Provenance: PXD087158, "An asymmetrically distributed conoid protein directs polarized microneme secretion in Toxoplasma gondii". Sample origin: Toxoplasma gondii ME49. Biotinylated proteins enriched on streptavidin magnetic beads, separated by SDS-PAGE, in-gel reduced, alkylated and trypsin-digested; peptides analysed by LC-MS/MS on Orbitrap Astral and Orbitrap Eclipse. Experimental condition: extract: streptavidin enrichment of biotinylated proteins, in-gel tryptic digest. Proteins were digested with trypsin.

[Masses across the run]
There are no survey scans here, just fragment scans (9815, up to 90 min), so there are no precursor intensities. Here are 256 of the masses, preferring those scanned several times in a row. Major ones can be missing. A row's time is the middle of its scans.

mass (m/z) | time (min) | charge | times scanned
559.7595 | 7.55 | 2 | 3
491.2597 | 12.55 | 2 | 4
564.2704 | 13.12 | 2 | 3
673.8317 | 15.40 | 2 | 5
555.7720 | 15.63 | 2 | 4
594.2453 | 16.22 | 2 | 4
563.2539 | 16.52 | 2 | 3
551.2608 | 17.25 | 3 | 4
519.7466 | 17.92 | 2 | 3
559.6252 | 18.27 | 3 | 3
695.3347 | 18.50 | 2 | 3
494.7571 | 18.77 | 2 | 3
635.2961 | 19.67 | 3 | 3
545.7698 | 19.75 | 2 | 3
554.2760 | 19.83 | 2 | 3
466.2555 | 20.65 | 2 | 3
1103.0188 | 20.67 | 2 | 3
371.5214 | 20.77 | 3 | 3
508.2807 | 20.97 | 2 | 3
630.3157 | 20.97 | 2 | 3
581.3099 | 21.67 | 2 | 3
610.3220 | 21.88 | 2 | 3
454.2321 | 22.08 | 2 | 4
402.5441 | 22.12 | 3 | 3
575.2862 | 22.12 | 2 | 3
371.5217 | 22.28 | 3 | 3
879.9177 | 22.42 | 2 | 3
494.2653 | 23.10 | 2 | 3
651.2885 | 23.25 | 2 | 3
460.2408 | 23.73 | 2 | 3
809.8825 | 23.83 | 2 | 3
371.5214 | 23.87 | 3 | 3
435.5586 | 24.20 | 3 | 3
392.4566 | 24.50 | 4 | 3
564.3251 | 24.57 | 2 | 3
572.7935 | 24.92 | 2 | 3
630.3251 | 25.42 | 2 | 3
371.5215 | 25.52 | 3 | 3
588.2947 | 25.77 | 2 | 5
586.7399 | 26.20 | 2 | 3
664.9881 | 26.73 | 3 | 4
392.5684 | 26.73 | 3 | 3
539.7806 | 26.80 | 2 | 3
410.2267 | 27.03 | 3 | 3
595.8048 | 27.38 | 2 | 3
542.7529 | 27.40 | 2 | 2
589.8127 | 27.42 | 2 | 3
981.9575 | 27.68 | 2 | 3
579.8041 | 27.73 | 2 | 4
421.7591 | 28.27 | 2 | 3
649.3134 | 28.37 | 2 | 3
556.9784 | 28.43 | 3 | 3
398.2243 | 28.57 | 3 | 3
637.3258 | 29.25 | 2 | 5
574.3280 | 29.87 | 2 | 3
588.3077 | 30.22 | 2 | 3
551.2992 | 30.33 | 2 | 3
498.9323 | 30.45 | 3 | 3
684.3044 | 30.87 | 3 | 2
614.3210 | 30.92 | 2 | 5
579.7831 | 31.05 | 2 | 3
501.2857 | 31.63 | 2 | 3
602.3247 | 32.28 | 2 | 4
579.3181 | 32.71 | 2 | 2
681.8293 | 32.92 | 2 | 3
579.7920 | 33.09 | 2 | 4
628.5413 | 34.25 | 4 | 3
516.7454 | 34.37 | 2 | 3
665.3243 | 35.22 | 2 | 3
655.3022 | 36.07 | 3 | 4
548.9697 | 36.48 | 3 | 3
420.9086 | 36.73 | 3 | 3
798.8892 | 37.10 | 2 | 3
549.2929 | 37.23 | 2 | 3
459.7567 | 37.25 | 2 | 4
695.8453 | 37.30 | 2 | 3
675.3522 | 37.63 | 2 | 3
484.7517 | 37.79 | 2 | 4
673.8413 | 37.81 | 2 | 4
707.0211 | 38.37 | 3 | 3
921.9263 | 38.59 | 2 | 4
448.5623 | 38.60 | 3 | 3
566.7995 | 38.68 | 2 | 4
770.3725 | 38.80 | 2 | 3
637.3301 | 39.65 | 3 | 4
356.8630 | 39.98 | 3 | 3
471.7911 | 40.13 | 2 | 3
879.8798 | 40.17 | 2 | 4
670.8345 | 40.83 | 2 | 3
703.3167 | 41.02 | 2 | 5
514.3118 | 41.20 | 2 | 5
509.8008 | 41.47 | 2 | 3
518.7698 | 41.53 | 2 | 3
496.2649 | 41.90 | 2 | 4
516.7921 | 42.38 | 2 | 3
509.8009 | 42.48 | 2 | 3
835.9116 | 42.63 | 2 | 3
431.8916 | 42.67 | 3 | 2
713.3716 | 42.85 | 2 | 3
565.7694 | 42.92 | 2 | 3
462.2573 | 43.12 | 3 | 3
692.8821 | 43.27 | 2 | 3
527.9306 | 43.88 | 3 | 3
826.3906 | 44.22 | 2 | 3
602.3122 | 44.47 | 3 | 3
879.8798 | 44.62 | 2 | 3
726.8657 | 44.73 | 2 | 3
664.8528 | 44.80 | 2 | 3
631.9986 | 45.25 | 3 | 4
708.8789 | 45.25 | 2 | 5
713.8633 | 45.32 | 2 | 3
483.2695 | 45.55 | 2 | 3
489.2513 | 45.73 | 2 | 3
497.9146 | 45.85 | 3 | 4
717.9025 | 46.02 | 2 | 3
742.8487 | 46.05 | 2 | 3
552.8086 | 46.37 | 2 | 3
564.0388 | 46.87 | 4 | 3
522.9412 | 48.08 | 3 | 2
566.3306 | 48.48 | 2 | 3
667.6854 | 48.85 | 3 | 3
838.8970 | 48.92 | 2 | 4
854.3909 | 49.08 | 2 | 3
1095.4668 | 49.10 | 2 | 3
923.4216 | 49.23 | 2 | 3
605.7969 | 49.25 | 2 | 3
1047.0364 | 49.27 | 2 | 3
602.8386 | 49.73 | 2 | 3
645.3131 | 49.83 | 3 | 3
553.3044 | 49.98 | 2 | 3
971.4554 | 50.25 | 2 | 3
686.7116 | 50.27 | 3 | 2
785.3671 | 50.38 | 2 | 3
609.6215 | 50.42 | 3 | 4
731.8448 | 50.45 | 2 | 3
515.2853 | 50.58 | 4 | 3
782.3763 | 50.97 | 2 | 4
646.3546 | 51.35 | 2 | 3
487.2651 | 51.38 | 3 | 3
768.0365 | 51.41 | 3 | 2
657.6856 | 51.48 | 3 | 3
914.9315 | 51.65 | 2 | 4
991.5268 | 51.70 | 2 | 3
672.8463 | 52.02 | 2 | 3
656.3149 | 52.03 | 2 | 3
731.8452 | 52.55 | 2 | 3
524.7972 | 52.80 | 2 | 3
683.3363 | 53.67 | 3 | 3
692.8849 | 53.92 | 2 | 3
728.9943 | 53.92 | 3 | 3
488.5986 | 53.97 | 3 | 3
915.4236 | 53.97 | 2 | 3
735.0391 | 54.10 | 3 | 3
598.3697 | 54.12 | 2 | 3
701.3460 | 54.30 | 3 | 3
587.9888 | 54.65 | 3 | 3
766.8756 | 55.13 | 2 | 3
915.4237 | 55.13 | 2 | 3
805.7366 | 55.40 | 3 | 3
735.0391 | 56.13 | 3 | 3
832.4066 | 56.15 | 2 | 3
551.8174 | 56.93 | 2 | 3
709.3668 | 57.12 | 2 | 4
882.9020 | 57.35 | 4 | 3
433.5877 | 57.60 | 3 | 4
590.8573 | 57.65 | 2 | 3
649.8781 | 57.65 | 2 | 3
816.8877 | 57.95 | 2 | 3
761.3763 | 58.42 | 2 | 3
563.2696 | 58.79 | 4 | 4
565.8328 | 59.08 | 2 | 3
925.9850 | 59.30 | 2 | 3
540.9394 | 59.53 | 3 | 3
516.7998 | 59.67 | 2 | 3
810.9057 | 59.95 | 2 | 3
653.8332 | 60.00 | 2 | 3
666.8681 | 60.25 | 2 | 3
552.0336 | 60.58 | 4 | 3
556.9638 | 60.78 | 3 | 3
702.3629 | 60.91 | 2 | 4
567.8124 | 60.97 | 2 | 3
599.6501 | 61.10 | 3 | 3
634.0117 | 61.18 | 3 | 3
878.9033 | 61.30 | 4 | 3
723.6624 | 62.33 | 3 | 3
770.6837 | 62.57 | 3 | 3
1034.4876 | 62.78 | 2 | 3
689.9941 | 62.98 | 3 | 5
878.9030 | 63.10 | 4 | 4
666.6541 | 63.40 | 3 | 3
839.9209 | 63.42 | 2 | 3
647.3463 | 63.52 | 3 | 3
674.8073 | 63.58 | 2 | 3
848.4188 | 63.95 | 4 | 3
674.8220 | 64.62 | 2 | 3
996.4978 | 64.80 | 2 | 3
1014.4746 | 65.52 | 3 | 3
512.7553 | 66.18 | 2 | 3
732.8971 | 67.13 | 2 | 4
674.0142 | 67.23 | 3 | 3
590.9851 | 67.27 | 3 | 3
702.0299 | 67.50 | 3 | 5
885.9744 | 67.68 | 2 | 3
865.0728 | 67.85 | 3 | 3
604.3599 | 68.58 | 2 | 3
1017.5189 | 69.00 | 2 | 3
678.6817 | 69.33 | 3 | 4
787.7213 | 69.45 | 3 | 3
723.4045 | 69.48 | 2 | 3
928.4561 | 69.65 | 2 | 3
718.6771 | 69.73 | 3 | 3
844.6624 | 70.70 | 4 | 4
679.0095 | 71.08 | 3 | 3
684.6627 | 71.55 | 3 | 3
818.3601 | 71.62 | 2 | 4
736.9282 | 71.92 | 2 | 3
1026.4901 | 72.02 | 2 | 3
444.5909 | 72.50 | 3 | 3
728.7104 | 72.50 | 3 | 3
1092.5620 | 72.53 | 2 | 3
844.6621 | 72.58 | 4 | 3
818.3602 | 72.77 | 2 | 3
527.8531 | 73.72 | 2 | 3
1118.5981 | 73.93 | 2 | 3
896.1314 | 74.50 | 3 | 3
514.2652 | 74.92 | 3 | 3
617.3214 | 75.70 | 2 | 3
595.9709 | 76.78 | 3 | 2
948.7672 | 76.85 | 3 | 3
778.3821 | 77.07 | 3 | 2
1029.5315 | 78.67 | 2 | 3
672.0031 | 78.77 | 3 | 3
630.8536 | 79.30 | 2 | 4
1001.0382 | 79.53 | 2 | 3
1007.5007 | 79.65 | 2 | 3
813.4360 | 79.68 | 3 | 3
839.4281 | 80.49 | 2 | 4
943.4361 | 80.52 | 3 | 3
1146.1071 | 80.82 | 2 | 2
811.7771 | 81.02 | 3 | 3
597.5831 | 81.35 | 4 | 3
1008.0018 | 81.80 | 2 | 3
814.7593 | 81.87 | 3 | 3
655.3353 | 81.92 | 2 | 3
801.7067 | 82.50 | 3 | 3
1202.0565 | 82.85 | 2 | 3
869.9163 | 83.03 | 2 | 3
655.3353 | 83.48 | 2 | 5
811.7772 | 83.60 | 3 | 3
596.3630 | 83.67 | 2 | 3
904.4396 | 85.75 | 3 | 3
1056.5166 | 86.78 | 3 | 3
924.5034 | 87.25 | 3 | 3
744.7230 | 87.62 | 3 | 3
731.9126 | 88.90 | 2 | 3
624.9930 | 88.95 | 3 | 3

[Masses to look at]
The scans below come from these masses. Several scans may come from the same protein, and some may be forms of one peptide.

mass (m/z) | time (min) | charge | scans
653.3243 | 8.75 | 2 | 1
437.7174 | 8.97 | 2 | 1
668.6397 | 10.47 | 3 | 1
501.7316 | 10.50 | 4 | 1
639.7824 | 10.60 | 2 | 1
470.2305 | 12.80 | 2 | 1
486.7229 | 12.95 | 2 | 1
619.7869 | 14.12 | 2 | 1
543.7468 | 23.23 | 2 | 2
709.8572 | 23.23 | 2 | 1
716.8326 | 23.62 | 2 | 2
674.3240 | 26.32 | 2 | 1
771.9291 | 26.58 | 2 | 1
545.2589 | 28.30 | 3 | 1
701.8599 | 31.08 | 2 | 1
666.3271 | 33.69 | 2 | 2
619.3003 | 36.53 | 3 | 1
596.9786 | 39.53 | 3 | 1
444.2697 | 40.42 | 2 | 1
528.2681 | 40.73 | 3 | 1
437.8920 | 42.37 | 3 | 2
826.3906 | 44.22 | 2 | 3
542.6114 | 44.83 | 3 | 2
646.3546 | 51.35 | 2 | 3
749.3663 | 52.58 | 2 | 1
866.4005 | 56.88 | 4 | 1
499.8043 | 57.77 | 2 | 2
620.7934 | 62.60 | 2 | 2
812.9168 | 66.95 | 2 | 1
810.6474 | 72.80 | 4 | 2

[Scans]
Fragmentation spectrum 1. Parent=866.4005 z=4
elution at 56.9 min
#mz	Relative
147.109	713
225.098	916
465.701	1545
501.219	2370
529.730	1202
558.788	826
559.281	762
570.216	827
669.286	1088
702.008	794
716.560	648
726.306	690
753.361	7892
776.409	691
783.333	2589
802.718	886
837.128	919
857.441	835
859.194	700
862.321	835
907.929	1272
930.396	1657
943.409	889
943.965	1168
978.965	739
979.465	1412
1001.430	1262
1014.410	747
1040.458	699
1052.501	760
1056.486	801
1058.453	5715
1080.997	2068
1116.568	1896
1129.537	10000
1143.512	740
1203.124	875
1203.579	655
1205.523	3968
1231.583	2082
Peak identities:
225.098 b2
465.701 b9^2
501.219 b10^2
529.730 b11^2
558.788 y11^2
570.216 b5
669.286 b6
702.008 y20^3
726.306 b7
753.361 y22^3
783.333 b8
907.929 y17^2
930.396 b9
978.965 y19^2
979.465 y19^2+i
1001.430 b10
1052.501 y20^2
1058.453 b11
1116.568 y11
1129.537 y22^2
1205.523 b12
1231.583 y24^2
Best candidate: HSTDEVGGFAGFPGFAASHC[+57.0215]GEKPGGEGPSFLQK [strong, 90%]

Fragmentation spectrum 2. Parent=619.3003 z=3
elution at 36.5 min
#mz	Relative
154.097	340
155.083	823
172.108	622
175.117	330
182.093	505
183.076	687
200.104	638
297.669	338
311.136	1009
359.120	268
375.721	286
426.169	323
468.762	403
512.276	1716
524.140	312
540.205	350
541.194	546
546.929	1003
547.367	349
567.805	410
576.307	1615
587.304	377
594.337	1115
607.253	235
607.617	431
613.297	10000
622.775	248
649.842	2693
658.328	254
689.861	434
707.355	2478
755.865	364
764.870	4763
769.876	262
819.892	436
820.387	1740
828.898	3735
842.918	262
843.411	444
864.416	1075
Peak identities:
155.083 int. PG
172.108 a2
175.117 y1
182.093 b2-18
183.076 b2-17
200.104 b2
297.669 y6^2
311.136 b3-17
359.120 int. QDD
375.721 y7^2
468.762 y8^2
512.276 y9^2
540.205 b5-18
541.194 b5-17
576.307 y10^2
594.337 y6
613.297 prec-18^3
622.775 b10-18^2
649.842 y11^2
707.355 y12^2
755.865 y13-18^2
764.870 y13^2
819.892 y14-18^2
820.387 y14-17^2
828.898 y14^2
864.416 y15^2
Best candidate: QAQDDFQSWRPPPGAR [very strong, 99%]

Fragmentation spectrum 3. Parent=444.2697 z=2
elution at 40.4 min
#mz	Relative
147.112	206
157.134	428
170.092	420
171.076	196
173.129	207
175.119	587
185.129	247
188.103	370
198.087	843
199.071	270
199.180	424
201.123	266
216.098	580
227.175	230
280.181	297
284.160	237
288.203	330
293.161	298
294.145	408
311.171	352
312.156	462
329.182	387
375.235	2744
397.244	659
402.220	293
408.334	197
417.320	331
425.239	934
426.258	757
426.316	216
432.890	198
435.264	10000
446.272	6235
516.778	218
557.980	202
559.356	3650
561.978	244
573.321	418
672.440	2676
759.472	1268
Peak identities:
157.134 int. LA-28
173.129 int. SL-28
175.119 y1
185.129 int. LA
188.103 a2
198.087 b2-18
199.071 b2-17
199.180 int. LL-28
201.123 int. SL
216.098 b2
227.175 int. LL
280.181 y5^2
288.203 y2
311.171 b3-18
312.156 b3-17
329.182 b3
375.235 y3
425.239 b4-17
435.264 prec-18^2
446.272 y4
559.356 y5
672.440 y6
759.472 y7
Best candidate: QSLLASLR [very strong, 99%]

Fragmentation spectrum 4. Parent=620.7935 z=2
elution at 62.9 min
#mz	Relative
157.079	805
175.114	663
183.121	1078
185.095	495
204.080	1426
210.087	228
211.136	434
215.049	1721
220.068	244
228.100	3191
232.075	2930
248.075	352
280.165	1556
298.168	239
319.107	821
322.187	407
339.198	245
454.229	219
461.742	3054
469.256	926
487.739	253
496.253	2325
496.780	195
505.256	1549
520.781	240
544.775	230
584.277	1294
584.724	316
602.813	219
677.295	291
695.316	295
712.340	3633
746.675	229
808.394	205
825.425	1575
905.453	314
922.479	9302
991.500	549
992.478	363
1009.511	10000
Peak identities:
204.080 a2
232.075 b2
319.107 b3
322.187 y2
454.229 int. PLQD
461.742 y7^2
469.256 y3
496.253 y8-18^2
505.256 y8^2
584.277 y4
695.316 y5-17
712.340 y5
808.394 y6-17
825.425 y6
905.453 y7-17
922.479 y7
991.500 y8-18
992.478 y8-17
1009.511 y8
Best candidate: AC[+57.0215]SPLQDFFR [very strong, 99%]

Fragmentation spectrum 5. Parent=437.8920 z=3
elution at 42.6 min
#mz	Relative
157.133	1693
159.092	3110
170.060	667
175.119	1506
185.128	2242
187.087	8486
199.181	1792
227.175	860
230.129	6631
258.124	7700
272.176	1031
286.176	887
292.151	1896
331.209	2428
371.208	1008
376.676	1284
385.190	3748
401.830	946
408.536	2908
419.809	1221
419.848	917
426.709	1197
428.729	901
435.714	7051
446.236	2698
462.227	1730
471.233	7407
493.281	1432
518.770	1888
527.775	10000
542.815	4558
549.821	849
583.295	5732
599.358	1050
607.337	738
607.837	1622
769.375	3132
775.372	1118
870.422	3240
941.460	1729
Peak identities:
157.133 int. LA-28
159.092 imm. W
175.119 y1
185.128 int. LA
230.129 a2
258.124 b2
286.176 int. LAT
292.151 y5^2
331.209 y3
371.208 b3
376.676 y6-17^2
385.190 y6^2
426.709 y7-18^2
435.714 y7^2
446.236 y4
462.227 y8-18^2
471.233 y8^2
518.770 y9-18^2
527.775 y9^2
583.295 y5
769.375 y6
870.422 y7
941.460 y8
Best candidate: AWLATWHDGVR [very strong, 99%]

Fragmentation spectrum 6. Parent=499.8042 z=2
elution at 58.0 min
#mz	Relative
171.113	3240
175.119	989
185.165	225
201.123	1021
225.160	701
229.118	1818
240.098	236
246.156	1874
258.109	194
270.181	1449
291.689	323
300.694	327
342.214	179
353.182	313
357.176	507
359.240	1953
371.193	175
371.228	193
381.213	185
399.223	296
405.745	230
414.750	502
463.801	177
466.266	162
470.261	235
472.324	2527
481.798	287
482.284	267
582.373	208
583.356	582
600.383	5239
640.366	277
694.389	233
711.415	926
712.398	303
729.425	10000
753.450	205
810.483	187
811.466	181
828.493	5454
Peak identities:
171.113 b2
175.119 y1
201.123 int. VE-28
229.118 int. VE
240.098 int. EQ-18
246.156 y2
258.109 int. EQ
270.181 b3
300.694 y5^2
342.214 y3-17
353.182 int. EQL-18
357.176 int. VEQ
359.240 y3
371.193 int. EQL
371.228 a4
381.213 b4-18
399.223 b4
405.745 y7-18^2
414.750 y7^2
470.261 int. LVEQ
472.324 y4
583.356 y5-17
600.383 y5
640.366 b6
711.415 y6-18
712.398 y6-17
729.425 y6
753.450 b7
810.483 y7-18
811.466 y7-17
828.493 y7
Best candidate: GLVEQLLAR [very strong, 99%]

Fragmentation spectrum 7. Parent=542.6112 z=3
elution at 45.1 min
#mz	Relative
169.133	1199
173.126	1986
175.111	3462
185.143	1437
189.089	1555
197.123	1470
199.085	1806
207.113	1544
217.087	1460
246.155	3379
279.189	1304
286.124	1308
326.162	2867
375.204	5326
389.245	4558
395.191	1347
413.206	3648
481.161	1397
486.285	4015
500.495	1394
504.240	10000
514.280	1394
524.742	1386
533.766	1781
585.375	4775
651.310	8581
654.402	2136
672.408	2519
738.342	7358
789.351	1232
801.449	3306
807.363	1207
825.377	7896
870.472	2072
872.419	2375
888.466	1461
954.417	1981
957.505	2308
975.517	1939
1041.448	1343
Peak identities:
246.155 y2
326.162 y5^2
375.204 y3
413.206 int. PVSE
504.240 y4
585.375 b5
651.310 y5
654.402 b6-18
672.408 b6
738.342 y6
801.449 b7
807.363 y7-18
825.377 y7
870.472 b8-18
954.417 y8
957.505 b9-18
975.517 b9
1041.448 y9
Best candidate: KLFPVSESSFEEAR [very strong, 99%]

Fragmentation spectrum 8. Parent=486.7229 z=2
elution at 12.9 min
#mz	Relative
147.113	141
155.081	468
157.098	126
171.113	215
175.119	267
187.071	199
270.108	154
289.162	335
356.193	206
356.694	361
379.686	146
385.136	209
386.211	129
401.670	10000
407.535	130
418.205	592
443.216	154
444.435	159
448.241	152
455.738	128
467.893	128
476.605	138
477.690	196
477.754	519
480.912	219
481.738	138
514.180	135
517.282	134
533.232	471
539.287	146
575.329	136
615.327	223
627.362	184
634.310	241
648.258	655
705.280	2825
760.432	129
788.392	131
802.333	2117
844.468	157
Peak identities:
155.081 int. PG
171.113 b2
175.119 y1
270.108 int. PGD
289.162 y2
385.136 int. PGDD
401.670 y7^2
418.205 y3
514.180 int. PGDDE
533.232 y4
648.258 y5
705.280 y6
802.333 y7
Best candidate: GLPGDDENR [very strong, 99%]

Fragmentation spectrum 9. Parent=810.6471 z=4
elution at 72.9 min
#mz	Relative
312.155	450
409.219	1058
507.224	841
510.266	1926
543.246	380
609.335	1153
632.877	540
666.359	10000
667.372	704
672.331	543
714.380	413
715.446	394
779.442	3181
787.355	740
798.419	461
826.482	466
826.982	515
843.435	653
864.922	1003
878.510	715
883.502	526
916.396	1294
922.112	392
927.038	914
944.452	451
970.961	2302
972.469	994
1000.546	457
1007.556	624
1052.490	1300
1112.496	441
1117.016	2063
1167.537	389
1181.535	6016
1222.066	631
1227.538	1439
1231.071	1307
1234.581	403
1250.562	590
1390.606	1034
Peak identities:
312.155 int. PVD
409.219 y3
507.224 b9^2
510.266 y4
609.335 y5
666.359 y6
714.380 int. PKLPDY
779.442 y7
787.355 b7
864.922 b15^2
878.510 y8
916.396 b8
944.452 b25^3
970.961 b17^2
1007.556 y9
1052.490 b18^2
1117.016 b19^2
1181.535 b20^2
1222.066 b21-18^2
1227.538 b11
1231.071 b21^2
1390.606 b12
Best candidate: DAEKVEDEPVDYPKLPDYEEVLGVTYAR [very strong, 99%]

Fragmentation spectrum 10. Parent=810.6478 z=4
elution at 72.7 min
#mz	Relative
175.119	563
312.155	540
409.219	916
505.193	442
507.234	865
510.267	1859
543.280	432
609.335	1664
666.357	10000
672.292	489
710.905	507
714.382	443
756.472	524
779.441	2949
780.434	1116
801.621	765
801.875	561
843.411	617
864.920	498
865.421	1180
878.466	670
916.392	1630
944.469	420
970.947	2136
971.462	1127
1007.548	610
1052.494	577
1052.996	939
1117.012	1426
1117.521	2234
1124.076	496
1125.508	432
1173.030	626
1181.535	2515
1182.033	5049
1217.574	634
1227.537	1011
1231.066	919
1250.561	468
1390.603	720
Same precursor as scan 9 and at about the same time. The peaks in common include scan 9's b20^2, b21^2, y3, y4, y5, y6, y7 and y9.
Peak identities:
175.119 y1
312.155 int. PVD
409.219 y3
505.193 int. PDYE
510.267 y4
543.280 b5
609.335 y5
666.357 y6
714.382 int. PKLPDY
779.441 y7
864.920 b15^2
916.392 b8
1007.548 y9
1052.494 b18^2
1052.996 b18^2+i
1117.012 b19^2
1117.521 b19^2+i
1173.030 b20-17^2
1181.535 b20^2
1182.033 b20^2+i
1227.537 b11
1231.066 b21^2
1390.603 b12
Best candidate: DAEKVEDEPVDYPKLPDYEEVLGVTYAR [very strong, 99%]

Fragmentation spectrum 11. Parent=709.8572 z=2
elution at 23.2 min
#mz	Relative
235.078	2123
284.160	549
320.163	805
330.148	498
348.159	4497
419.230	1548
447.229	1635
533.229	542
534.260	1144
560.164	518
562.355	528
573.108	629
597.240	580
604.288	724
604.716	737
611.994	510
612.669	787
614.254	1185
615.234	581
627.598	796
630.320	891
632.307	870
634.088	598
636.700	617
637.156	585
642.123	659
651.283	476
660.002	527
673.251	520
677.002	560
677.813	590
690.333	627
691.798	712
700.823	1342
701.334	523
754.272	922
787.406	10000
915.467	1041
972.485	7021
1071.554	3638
Peak identities:
235.078 b2
284.160 b3-64
320.163 a3
330.148 b3-18
348.159 b3
419.230 a4
447.229 b4
534.260 y5
632.307 b6
701.334 prec-17^2
787.406 y8
915.467 y9
972.485 b10
1071.554 y11
Best candidate: M[+15.9949]SLVGQPGVSQSGR [very strong, 99%]

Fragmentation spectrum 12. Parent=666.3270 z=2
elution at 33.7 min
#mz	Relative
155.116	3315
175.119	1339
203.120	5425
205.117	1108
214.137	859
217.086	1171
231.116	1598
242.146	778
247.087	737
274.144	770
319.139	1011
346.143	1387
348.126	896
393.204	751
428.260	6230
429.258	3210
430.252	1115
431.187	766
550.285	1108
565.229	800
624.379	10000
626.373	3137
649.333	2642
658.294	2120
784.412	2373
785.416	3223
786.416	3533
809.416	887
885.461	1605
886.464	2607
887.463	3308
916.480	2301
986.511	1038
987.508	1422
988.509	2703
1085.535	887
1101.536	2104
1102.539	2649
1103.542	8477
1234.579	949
Peak identities:
175.119 y1
203.120 a2
231.116 b2
346.143 b3
428.260 y4
624.379 y6
784.412 y7
885.461 y8
986.511 y9
1101.536 y10
1102.539 y10+i
Best candidate: VMDTTC[+57.0215]PVPGVR [very strong, 99%]

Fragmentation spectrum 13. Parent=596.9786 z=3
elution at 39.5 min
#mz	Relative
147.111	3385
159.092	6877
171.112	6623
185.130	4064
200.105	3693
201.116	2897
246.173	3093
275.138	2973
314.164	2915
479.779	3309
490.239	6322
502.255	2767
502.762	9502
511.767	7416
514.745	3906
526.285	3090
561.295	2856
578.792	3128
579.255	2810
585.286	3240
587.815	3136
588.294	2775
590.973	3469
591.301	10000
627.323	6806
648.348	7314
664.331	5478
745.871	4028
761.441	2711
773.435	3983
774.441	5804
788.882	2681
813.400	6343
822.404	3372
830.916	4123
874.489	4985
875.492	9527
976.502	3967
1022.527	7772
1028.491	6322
Peak identities:
147.111 y1
159.092 imm. W
171.112 int. GL
314.164 y5^2
514.745 y8^2
590.973 prec-18^3
591.301 prec-17^3
627.323 y5
648.348 b5
664.331 y10^2
745.871 y11^2
761.441 b6
813.400 y6
822.404 y13-17^2
830.916 y13^2
1028.491 y8
Best candidate: KGLYWISQWHSQQK [very strong, 99%]

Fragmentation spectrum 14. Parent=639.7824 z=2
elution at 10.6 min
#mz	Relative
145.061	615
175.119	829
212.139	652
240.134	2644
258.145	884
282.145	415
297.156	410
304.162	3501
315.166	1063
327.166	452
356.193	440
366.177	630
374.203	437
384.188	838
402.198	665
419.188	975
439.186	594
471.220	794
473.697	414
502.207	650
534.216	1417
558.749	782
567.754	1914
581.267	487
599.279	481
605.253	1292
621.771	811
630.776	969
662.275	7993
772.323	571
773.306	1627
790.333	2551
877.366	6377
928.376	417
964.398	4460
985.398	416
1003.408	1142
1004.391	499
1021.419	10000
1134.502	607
Peak identities:
145.061 b2
175.119 y1
240.134 b3-18
258.145 b3
297.156 b4-18
304.162 y2
315.166 b4
374.203 a5
384.188 b5-18
402.198 b5
419.188 y3
439.186 y8^2
471.220 b6-18
473.697 y9-18^2
502.207 y10-18^2
534.216 y4
558.749 y11-18^2
567.754 y11^2
599.279 b7-18
605.253 y5
630.776 prec-18^2
662.275 y6
772.323 y7-18
773.306 y7-17
790.333 y7
877.366 y8
964.398 y9
1003.408 y10-18
1004.391 y10-17
1021.419 y10
1134.502 y11
Best candidate: GSLGSSQGADDER [very strong, 99%]

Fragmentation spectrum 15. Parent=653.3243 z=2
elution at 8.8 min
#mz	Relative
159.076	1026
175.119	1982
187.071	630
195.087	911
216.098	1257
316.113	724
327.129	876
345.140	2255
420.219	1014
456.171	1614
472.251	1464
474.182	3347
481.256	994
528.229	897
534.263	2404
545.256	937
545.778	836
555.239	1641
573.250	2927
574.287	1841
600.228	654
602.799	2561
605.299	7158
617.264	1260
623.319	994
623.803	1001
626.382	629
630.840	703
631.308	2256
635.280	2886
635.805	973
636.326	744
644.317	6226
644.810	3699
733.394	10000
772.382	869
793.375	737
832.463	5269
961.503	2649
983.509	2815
Peak identities:
159.076 b2
175.119 y1
187.071 int. GE
216.098 b3
316.113 int. GEE
327.129 b4-18
345.140 b4
420.219 y4
456.171 b5-18
472.251 y9-18^2
474.182 b5
481.256 y9^2
534.263 y5
545.256 a6
545.778 y10^2
555.239 b6-18
573.250 b6
574.287 y11^2
602.799 y12^2
605.299 y6
644.317 prec-18^2
644.810 prec-17^2
733.394 y7
772.382 b8
832.463 y8
961.503 y9
Best candidate: TGGEEVKANSASR [very strong, 99%]

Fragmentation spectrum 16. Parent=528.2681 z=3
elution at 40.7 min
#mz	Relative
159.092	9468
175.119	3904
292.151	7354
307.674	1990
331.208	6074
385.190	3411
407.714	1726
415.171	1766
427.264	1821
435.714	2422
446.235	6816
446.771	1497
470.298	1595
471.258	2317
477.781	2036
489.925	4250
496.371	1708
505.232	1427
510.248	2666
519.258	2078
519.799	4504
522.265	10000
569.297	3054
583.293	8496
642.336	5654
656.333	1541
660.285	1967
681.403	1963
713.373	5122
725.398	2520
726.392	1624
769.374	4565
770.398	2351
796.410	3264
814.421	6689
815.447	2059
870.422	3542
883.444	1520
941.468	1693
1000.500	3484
Against scan 5, the neutral mass is about 271.13 Da heavier. The peaks in common include scan 5's y4, y5, y5^2, y6, y6^2, y7, y7^2 and y8. Shifted by that mass: scan 5's b3 to 642.336 (b5 here).
Peak identities:
159.092 imm. W
175.119 y1
292.151 y5^2
331.208 y3
385.190 y6^2
407.714 b7^2
435.714 y7^2
446.235 y4
489.925 y12^3
519.258 y9-17^2
522.265 prec-18^3
583.293 y5
642.336 b5
656.333 y11^2
713.373 b6
769.374 y6
796.410 b7-18
814.421 b7
870.422 y7
941.468 y8
1000.500 b8
Best candidate: DRAWLATWHDGVR [very strong, 99%]

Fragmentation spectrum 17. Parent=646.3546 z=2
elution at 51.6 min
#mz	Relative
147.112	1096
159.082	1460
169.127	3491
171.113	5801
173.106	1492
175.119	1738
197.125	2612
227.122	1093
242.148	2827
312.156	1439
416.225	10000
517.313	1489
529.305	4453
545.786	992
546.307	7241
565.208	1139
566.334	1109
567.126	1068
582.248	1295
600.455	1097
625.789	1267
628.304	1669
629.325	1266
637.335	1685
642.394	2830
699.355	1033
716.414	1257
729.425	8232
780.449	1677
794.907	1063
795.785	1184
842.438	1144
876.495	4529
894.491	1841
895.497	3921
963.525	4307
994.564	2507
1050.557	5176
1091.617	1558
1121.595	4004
Peak identities:
171.113 b2
175.119 y1
242.148 b3
416.225 y4
529.305 y5
642.394 y6
729.425 y7
963.525 y9
1050.557 y10
1121.595 y11
Best candidate: VAASSFSLLPSGR [very strong, 99%]

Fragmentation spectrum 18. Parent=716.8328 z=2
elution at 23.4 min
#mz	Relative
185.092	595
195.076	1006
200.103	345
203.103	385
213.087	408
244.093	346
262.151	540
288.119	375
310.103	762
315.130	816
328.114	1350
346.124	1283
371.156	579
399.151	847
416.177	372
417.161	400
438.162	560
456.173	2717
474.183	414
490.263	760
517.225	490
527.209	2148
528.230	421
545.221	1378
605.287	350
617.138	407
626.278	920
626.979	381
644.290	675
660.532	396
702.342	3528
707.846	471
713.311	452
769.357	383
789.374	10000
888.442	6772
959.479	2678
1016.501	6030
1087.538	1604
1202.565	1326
Peak identities:
185.092 int. SP
200.103 int. AGA
203.103 a2
213.087 b2-18
244.093 int. DAG
262.151 y2
288.119 int. TDA
315.130 int. DAGA
328.114 b3-18
346.124 b3
399.151 b4-18
417.161 b4
456.173 b5-18
474.183 b5
490.263 y4
517.225 a6
527.209 b6-18
528.230 int. PDEVS
545.221 b6
605.287 y5
626.278 b7-18
644.290 b7
702.342 y6
713.311 b8-18
789.374 y7
888.442 y8
959.479 y9
1016.501 y10
1087.538 y11
1202.565 y12
Best candidate: ETDAGAVSPDEVSR [very strong, 99%]

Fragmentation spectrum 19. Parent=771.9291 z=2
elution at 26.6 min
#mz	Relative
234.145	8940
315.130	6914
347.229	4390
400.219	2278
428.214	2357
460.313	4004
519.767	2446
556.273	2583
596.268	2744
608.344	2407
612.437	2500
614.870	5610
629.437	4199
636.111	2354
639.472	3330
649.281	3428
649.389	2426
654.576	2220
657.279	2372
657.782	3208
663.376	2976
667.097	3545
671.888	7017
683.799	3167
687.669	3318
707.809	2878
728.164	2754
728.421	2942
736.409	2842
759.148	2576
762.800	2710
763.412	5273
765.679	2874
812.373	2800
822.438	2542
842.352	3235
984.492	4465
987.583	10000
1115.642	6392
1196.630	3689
Peak identities:
234.145 y2
315.130 b3
347.229 y3
400.219 a4
428.214 b4
460.313 y4
556.273 b5
596.268 b6-17
614.870 y11^2
663.376 y12-17^2
671.888 y12^2
736.409 y13^2
763.412 prec-17^2
987.583 y9
1115.642 y10
1196.630 b11
Best candidate: AENLQGDKQVLLSK [very strong, 99%]

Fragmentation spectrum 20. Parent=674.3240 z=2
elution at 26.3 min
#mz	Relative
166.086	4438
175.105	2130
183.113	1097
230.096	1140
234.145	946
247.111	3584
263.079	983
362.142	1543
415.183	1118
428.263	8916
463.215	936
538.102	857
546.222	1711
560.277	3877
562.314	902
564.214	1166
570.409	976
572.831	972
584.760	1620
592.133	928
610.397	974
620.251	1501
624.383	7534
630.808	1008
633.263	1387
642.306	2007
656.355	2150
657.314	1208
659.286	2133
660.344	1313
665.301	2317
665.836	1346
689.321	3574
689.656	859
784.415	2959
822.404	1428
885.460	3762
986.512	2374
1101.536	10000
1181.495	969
Relative to scan 12, the neutral mass is about 15.99 Da heavier. Shared peaks include scan 12's y4, y6, y7, y8, y9 and y10. Moved by the same mass: that scan's b2 to 247.111, b3 to 362.142.
Peak identities:
183.113 b2-64
247.111 b2
362.142 b3
428.263 y4
546.222 b5-18
624.383 y6
784.415 y7
885.460 y8
986.512 y9
1101.536 y10
Best candidate: VM[+15.9949]DTTC[+57.0215]PVPGVR [very strong, 99%]

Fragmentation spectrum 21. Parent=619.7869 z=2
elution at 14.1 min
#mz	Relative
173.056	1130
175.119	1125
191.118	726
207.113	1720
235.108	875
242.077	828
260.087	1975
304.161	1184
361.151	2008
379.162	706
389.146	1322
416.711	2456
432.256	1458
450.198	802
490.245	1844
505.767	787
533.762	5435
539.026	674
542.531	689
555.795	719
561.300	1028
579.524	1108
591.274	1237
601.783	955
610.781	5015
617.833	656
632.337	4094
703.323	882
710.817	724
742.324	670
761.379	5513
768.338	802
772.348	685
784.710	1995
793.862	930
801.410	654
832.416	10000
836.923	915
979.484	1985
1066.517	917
Peak identities:
173.056 b2
175.119 y1
207.113 int. SF-28
235.108 int. SF
242.077 b3-18
260.087 b3
304.161 y2
389.146 b4-18
416.711 y7^2
432.256 y3
490.245 y8^2
533.762 y9^2
561.300 y4
591.274 y10^2
610.781 prec-18^2
632.337 y5
761.379 y6
832.416 y7
979.484 y8
1066.517 y9
Best candidate: GDSFAEAEKER [very strong, 99%]

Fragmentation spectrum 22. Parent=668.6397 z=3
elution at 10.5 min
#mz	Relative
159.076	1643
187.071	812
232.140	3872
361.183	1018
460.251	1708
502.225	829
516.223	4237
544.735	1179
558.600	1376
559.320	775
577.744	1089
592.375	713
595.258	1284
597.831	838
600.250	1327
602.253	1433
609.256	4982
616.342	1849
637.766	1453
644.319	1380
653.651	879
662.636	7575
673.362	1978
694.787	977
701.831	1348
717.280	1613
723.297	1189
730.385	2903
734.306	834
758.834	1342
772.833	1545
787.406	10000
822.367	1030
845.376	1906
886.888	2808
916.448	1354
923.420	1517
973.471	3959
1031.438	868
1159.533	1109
Peak identities:
159.076 b2
187.071 int. GE
232.140 y2
361.183 y3
460.251 y4
516.223 b10^2
544.735 b11^2
559.320 y5
600.250 b12-18^2
602.253 b6
609.256 b12^2
616.342 y6
637.766 b13^2
644.319 y14^2
662.636 prec-18^3
673.362 y7
694.787 b15^2
701.831 y15^2
717.280 b7
723.297 b16^2
730.385 y8
772.833 b17^2
787.406 y9
822.367 b18^2
845.376 b8
886.888 b19^2
916.448 y10
923.420 y19^2
973.471 y11
1031.438 b10
1159.533 y13
Best candidate: SAGDRDDKGEGEGGGGVVEGR [very strong, 99%]

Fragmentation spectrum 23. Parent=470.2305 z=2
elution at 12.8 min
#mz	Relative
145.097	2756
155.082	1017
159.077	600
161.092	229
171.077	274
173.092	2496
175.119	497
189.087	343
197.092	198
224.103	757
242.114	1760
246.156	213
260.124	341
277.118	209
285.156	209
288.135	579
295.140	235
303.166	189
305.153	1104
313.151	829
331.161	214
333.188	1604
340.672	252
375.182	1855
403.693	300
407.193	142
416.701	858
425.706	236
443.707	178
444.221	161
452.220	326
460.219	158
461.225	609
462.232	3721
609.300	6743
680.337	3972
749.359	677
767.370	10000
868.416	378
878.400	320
Peak identities:
145.097 a2
155.082 b2-18
159.077 int. SA
161.092 int. TS-28
171.077 int. TS-18
173.092 b2
175.119 y1
189.087 int. TS
242.114 b3-18
246.156 y2
260.124 b3
277.118 int. FE
303.166 a4
305.153 y5^2
313.151 b4-18
331.161 b4
333.188 y3
340.672 y6^2
375.182 y7-18^2
407.193 int. TSAF
425.706 y8-18^2
444.221 y4-18
460.219 b5-18
461.225 prec-18^2
462.232 y4
609.300 y5
680.337 y6
749.359 y7-18
767.370 y7
868.416 y8
Best candidate: ATSAFESAR [very strong, 99%]

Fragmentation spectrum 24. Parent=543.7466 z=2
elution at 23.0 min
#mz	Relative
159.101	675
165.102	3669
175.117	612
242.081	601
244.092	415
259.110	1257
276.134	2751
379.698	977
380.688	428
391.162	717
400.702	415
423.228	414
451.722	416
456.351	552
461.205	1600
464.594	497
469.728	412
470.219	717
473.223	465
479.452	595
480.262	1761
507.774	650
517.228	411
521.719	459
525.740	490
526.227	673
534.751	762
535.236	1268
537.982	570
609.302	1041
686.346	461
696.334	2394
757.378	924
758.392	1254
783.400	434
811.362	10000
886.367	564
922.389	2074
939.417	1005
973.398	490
Peak identities:
175.117 y1
244.092 int. QD
259.110 b2-17
276.134 b2
391.162 b3
423.228 y3
461.205 y8-18^2
470.219 y8^2
480.262 y4
534.751 prec-18^2
535.236 prec-17^2
609.302 y5
696.334 y6
811.362 y7
922.389 y8-17
939.417 y8
Best candidate: FQDSEGFTR [very strong, 99%]

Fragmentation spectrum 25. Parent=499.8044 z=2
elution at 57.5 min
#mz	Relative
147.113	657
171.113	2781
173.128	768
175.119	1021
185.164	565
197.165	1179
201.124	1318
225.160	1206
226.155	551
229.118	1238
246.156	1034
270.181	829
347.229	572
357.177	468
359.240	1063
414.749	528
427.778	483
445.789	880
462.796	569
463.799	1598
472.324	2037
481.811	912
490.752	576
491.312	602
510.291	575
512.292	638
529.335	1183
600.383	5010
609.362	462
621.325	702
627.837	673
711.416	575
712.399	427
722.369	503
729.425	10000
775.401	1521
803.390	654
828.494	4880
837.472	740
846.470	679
Same precursor as scan 6. The peaks in common include scan 6's y1, y2, y3, y4, y5, y6, y7 and y7^2.
Peak identities:
171.113 b2
175.119 y1
201.124 int. VE-28
229.118 int. VE
246.156 y2
270.181 b3
357.177 int. VEQ
359.240 y3
414.749 y7^2
472.324 y4
600.383 y5
711.416 y6-18
712.399 y6-17
729.425 y6
828.494 y7
Best candidate: GLVEQLLAR [very strong, 99%]

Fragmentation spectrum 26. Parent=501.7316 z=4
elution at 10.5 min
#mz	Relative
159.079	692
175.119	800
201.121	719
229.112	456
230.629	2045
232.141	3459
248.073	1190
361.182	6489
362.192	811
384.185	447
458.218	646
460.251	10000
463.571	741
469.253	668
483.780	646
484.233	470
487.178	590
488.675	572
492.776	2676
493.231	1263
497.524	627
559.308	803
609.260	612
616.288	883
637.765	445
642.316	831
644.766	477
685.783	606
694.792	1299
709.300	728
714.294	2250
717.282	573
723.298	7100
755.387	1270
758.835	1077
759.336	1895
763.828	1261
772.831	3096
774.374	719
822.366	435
The same neutral mass as scan 22, at another charge and at about the same time. Shared peaks include scan 22's b13^2, b15^2, b16^2, b17^2, b18^2, y2, y3 and y4.
Peak identities:
175.119 y1
230.629 y4^2
232.141 y2
361.182 y3
460.251 y4
609.260 b12^2
637.765 b13^2
685.783 b15-18^2
694.792 b15^2
714.294 b16-18^2
717.282 b7
723.298 b16^2
763.828 b17-18^2
772.831 b17^2
822.366 b18^2
Best candidate: SAGDRDDKGEGEGGGGVVEGR [very strong, 99%]

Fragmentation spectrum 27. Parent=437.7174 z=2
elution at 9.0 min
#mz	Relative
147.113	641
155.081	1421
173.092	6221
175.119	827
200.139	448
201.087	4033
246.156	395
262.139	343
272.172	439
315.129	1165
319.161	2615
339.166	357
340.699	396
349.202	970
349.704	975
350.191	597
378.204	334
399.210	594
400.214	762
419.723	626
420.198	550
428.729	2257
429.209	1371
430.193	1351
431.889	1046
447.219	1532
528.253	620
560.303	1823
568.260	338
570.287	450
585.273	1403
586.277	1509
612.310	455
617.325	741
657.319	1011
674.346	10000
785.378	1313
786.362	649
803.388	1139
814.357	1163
Against scan 19, the neutral mass is about 668.42 Da lighter. Recurring here: scan 19's b3. Shifted by that mass: that scan's y9 to 319.161 (y3 here), y10 to 447.219 (y4 here).
Peak identities:
147.113 y1
173.092 a2
201.087 b2
262.139 y2
315.129 b3
319.161 y3
429.209 y4-18
430.193 y4-17
447.219 y4
560.303 y5
657.319 y6-17
674.346 y6
785.378 y7-18
786.362 y7-17
803.388 y7
Best candidate: AENLQGDK [very strong, 99%]

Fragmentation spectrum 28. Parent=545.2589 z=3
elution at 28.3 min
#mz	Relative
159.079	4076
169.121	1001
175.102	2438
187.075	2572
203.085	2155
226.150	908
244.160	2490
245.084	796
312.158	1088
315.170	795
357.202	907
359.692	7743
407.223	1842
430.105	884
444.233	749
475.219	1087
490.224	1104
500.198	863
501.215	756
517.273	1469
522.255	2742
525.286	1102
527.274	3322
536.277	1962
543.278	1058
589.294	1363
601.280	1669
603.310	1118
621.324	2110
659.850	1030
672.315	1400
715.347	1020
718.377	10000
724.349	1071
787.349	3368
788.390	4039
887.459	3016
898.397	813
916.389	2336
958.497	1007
Peak identities:
159.079 a2
312.158 int. PVD
359.692 y6^2
475.219 int. PVDY
522.255 y4
543.278 b5
603.310 y5-18
621.324 y5
672.315 b6
715.347 y12-18^2
718.377 y6
724.349 y12^2
787.349 b7
916.389 b8
Best candidate: DAEKVEDEPVDYPK [very strong, 99%]
Likely co-fragmented peptide: MAVGQLDEAR/2 at m/z 545.27, with b2 203.085, y4 490.224, y7 788.390, y8 887.459, y9 958.497

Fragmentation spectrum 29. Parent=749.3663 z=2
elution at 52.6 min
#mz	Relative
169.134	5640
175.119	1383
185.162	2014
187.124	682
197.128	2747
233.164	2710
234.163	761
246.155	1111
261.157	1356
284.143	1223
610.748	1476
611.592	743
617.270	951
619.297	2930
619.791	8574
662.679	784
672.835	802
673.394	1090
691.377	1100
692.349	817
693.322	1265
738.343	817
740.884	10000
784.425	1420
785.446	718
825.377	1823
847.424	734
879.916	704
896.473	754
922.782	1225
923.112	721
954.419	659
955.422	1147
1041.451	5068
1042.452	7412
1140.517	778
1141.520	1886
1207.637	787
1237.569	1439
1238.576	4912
Compared with scan 7, this peptide measures about 128.09 Da lighter. Shared peaks include scan 7's y2, y6, y7, y8 and y9. Moved by the same mass: that scan's b9 to 847.424 (b8 here).
Peak identities:
175.119 y1
233.164 a2
246.155 y2
261.157 b2
619.297 y11^2
738.343 y6
825.377 y7
847.424 b8
954.419 y8
1041.451 y9
1140.517 y10
1237.569 y11
Best candidate: LFPVSESSFEEAR [very strong, 99%]

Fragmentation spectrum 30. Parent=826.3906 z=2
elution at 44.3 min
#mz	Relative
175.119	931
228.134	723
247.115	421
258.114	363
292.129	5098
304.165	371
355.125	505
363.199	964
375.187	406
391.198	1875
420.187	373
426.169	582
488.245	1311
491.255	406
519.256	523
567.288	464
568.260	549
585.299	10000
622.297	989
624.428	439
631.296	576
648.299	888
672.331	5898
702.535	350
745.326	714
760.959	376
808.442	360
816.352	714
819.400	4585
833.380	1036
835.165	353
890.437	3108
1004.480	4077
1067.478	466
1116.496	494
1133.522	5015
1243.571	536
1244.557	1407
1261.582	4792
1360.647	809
Peak identities:
175.119 y1
228.134 int. VQ
292.129 b3
304.165 y2
391.198 b4
420.187 int. NAFS
488.245 y4
519.256 b5
567.288 y5-18
585.299 y5
631.296 y11^2
648.299 b6
672.331 y6
816.352 b8-17
819.400 y7
833.380 b8
890.437 y8
1004.480 y9
1067.478 b10
1116.496 y10-17
1133.522 y10
1243.571 b12-18
1244.557 b12-17
1261.582 b12
1360.647 y12
Best candidate: SGFVQENAFSPPSER [very strong, 99%]

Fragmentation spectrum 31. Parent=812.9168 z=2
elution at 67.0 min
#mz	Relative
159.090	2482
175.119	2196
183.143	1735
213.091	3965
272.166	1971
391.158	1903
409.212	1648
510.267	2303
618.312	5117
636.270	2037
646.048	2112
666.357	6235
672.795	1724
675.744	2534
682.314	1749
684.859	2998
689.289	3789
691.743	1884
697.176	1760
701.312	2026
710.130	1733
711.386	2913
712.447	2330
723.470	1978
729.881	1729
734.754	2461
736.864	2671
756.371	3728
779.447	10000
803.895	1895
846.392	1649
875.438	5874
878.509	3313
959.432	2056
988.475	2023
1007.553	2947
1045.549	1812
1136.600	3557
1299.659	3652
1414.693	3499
Compared with scan 9, this peptide measures about 1614.74 Da lighter. Shared peaks include scan 9's y4, y6, y7, y8 and y9.
Peak identities:
175.119 y1
510.267 y4
666.357 y6
756.371 y13^2
779.447 y7
846.392 b7
878.509 y8
1007.553 y9
1136.600 y10
1299.659 y11
1414.693 y12
Best candidate: LPDYEEVLGVTYAR [very strong, 99%]

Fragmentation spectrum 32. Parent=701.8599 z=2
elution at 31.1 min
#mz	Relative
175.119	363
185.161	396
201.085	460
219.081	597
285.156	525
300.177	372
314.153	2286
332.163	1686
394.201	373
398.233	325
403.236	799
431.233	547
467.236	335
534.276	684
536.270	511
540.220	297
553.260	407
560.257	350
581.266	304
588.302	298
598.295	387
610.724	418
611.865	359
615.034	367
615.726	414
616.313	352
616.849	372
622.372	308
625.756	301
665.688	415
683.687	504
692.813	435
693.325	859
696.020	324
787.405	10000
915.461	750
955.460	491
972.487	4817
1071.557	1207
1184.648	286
Compared with scan 11, the neutral mass is about 15.99 Da lighter. Shared peaks include that scan's y8, y9 and y11. Shifted by that mass: that scan's b2 to 219.081, b3 to 332.163, b4 to 431.233, b6 to 616.313.
Peak identities:
175.119 y1
219.081 b2
285.156 int. VGQ
314.153 b3-18
332.163 b3
394.201 y8^2
403.236 a4
431.233 b4
598.295 b6-18
616.313 b6
787.405 y8
915.461 y9
955.460 y10-17
972.487 y10
1071.557 y11
1184.648 y12
Best candidate: MSLVGQPGVSQSGR [strong, 90%]

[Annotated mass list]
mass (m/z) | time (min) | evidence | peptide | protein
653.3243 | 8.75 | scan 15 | TGGEEVKANSASR | AP2XII1
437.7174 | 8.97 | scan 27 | AENLQGDK | AP2XII1
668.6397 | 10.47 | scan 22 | SAGDRDDKGEGEGGGGVVEGR | AP2XII1
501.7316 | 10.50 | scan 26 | SAGDRDDKGEGEGGGGVVEGR | AP2XII1
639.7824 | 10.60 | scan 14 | GSLGSSQGADDER | AP2XII1
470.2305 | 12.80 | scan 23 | ATSAFESAR | AP2XII1
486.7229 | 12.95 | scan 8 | GLPGDDENR | AP2XII1
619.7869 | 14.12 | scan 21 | GDSFAEAEKER | AP2XII1
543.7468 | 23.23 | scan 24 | FQDSEGFTR | AP2XII1
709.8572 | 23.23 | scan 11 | M[+15.9949]SLVGQPGVSQSGR | AP2XII1
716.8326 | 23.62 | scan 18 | ETDAGAVSPDEVSR | AP2XII1
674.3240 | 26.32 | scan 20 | VM[+15.9949]DTTC[+57.0215]PVPGVR | AP2XII1
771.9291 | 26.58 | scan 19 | AENLQGDKQVLLSK | AP2XII1
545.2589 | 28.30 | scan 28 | DAEKVEDEPVDYPK | AP2XII1
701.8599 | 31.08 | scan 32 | MSLVGQPGVSQSGR | AP2XII1
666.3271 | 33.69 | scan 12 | VMDTTC[+57.0215]PVPGVR | AP2XII1
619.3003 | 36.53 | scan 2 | QAQDDFQSWRPPPGAR | AP2XII1
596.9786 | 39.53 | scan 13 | KGLYWISQWHSQQK | AP2XII1
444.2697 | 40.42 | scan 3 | QSLLASLR | AP2XII1
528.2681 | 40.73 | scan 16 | DRAWLATWHDGVR | AP2XII1
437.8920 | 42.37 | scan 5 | AWLATWHDGVR | AP2XII1
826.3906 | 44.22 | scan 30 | SGFVQENAFSPPSER | AP2XII1
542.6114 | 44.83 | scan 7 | KLFPVSESSFEEAR | AP2XII1
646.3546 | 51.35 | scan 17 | VAASSFSLLPSGR | AP2XII1
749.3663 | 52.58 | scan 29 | LFPVSESSFEEAR | AP2XII1
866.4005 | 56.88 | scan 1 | HSTDEVGGFAGFPGFAASHC[+57.0215]GEKPGGEGPSFLQK | AP2XII1
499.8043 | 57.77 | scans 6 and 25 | GLVEQLLAR | AP2XII1
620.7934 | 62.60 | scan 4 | AC[+57.0215]SPLQDFFR | AP2XII1
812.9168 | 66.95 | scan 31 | LPDYEEVLGVTYAR | AP2XII1
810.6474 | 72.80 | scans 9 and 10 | DAEKVEDEPVDYPKLPDYEEVLGVTYAR | AP2XII1

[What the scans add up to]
- Scans 1, 2, 3, 4, 5, 6, 7, 8, 9, 10, 11, 12, 13, 14, 15, 16, 17, 18, 19, 20, 21, 22, 23, 24, 25, 26, 27, 28, 29, 30, 31 and 32: 27 peptides of AP2 domain transcription factor AP2XII-1 (AP2XII1, S8EQW3). These scans cover residues 667-678, 683-695, 720-733, 746-755, 761-773, 778-790, 798-824, 831-846, 856-904, 942-949, 1007-1020, 1046-1066, 1142-1155, 1181-1208, 1236-1249, 1273-1295, 1343-1353 and 1358-1370 of its 2282 residues.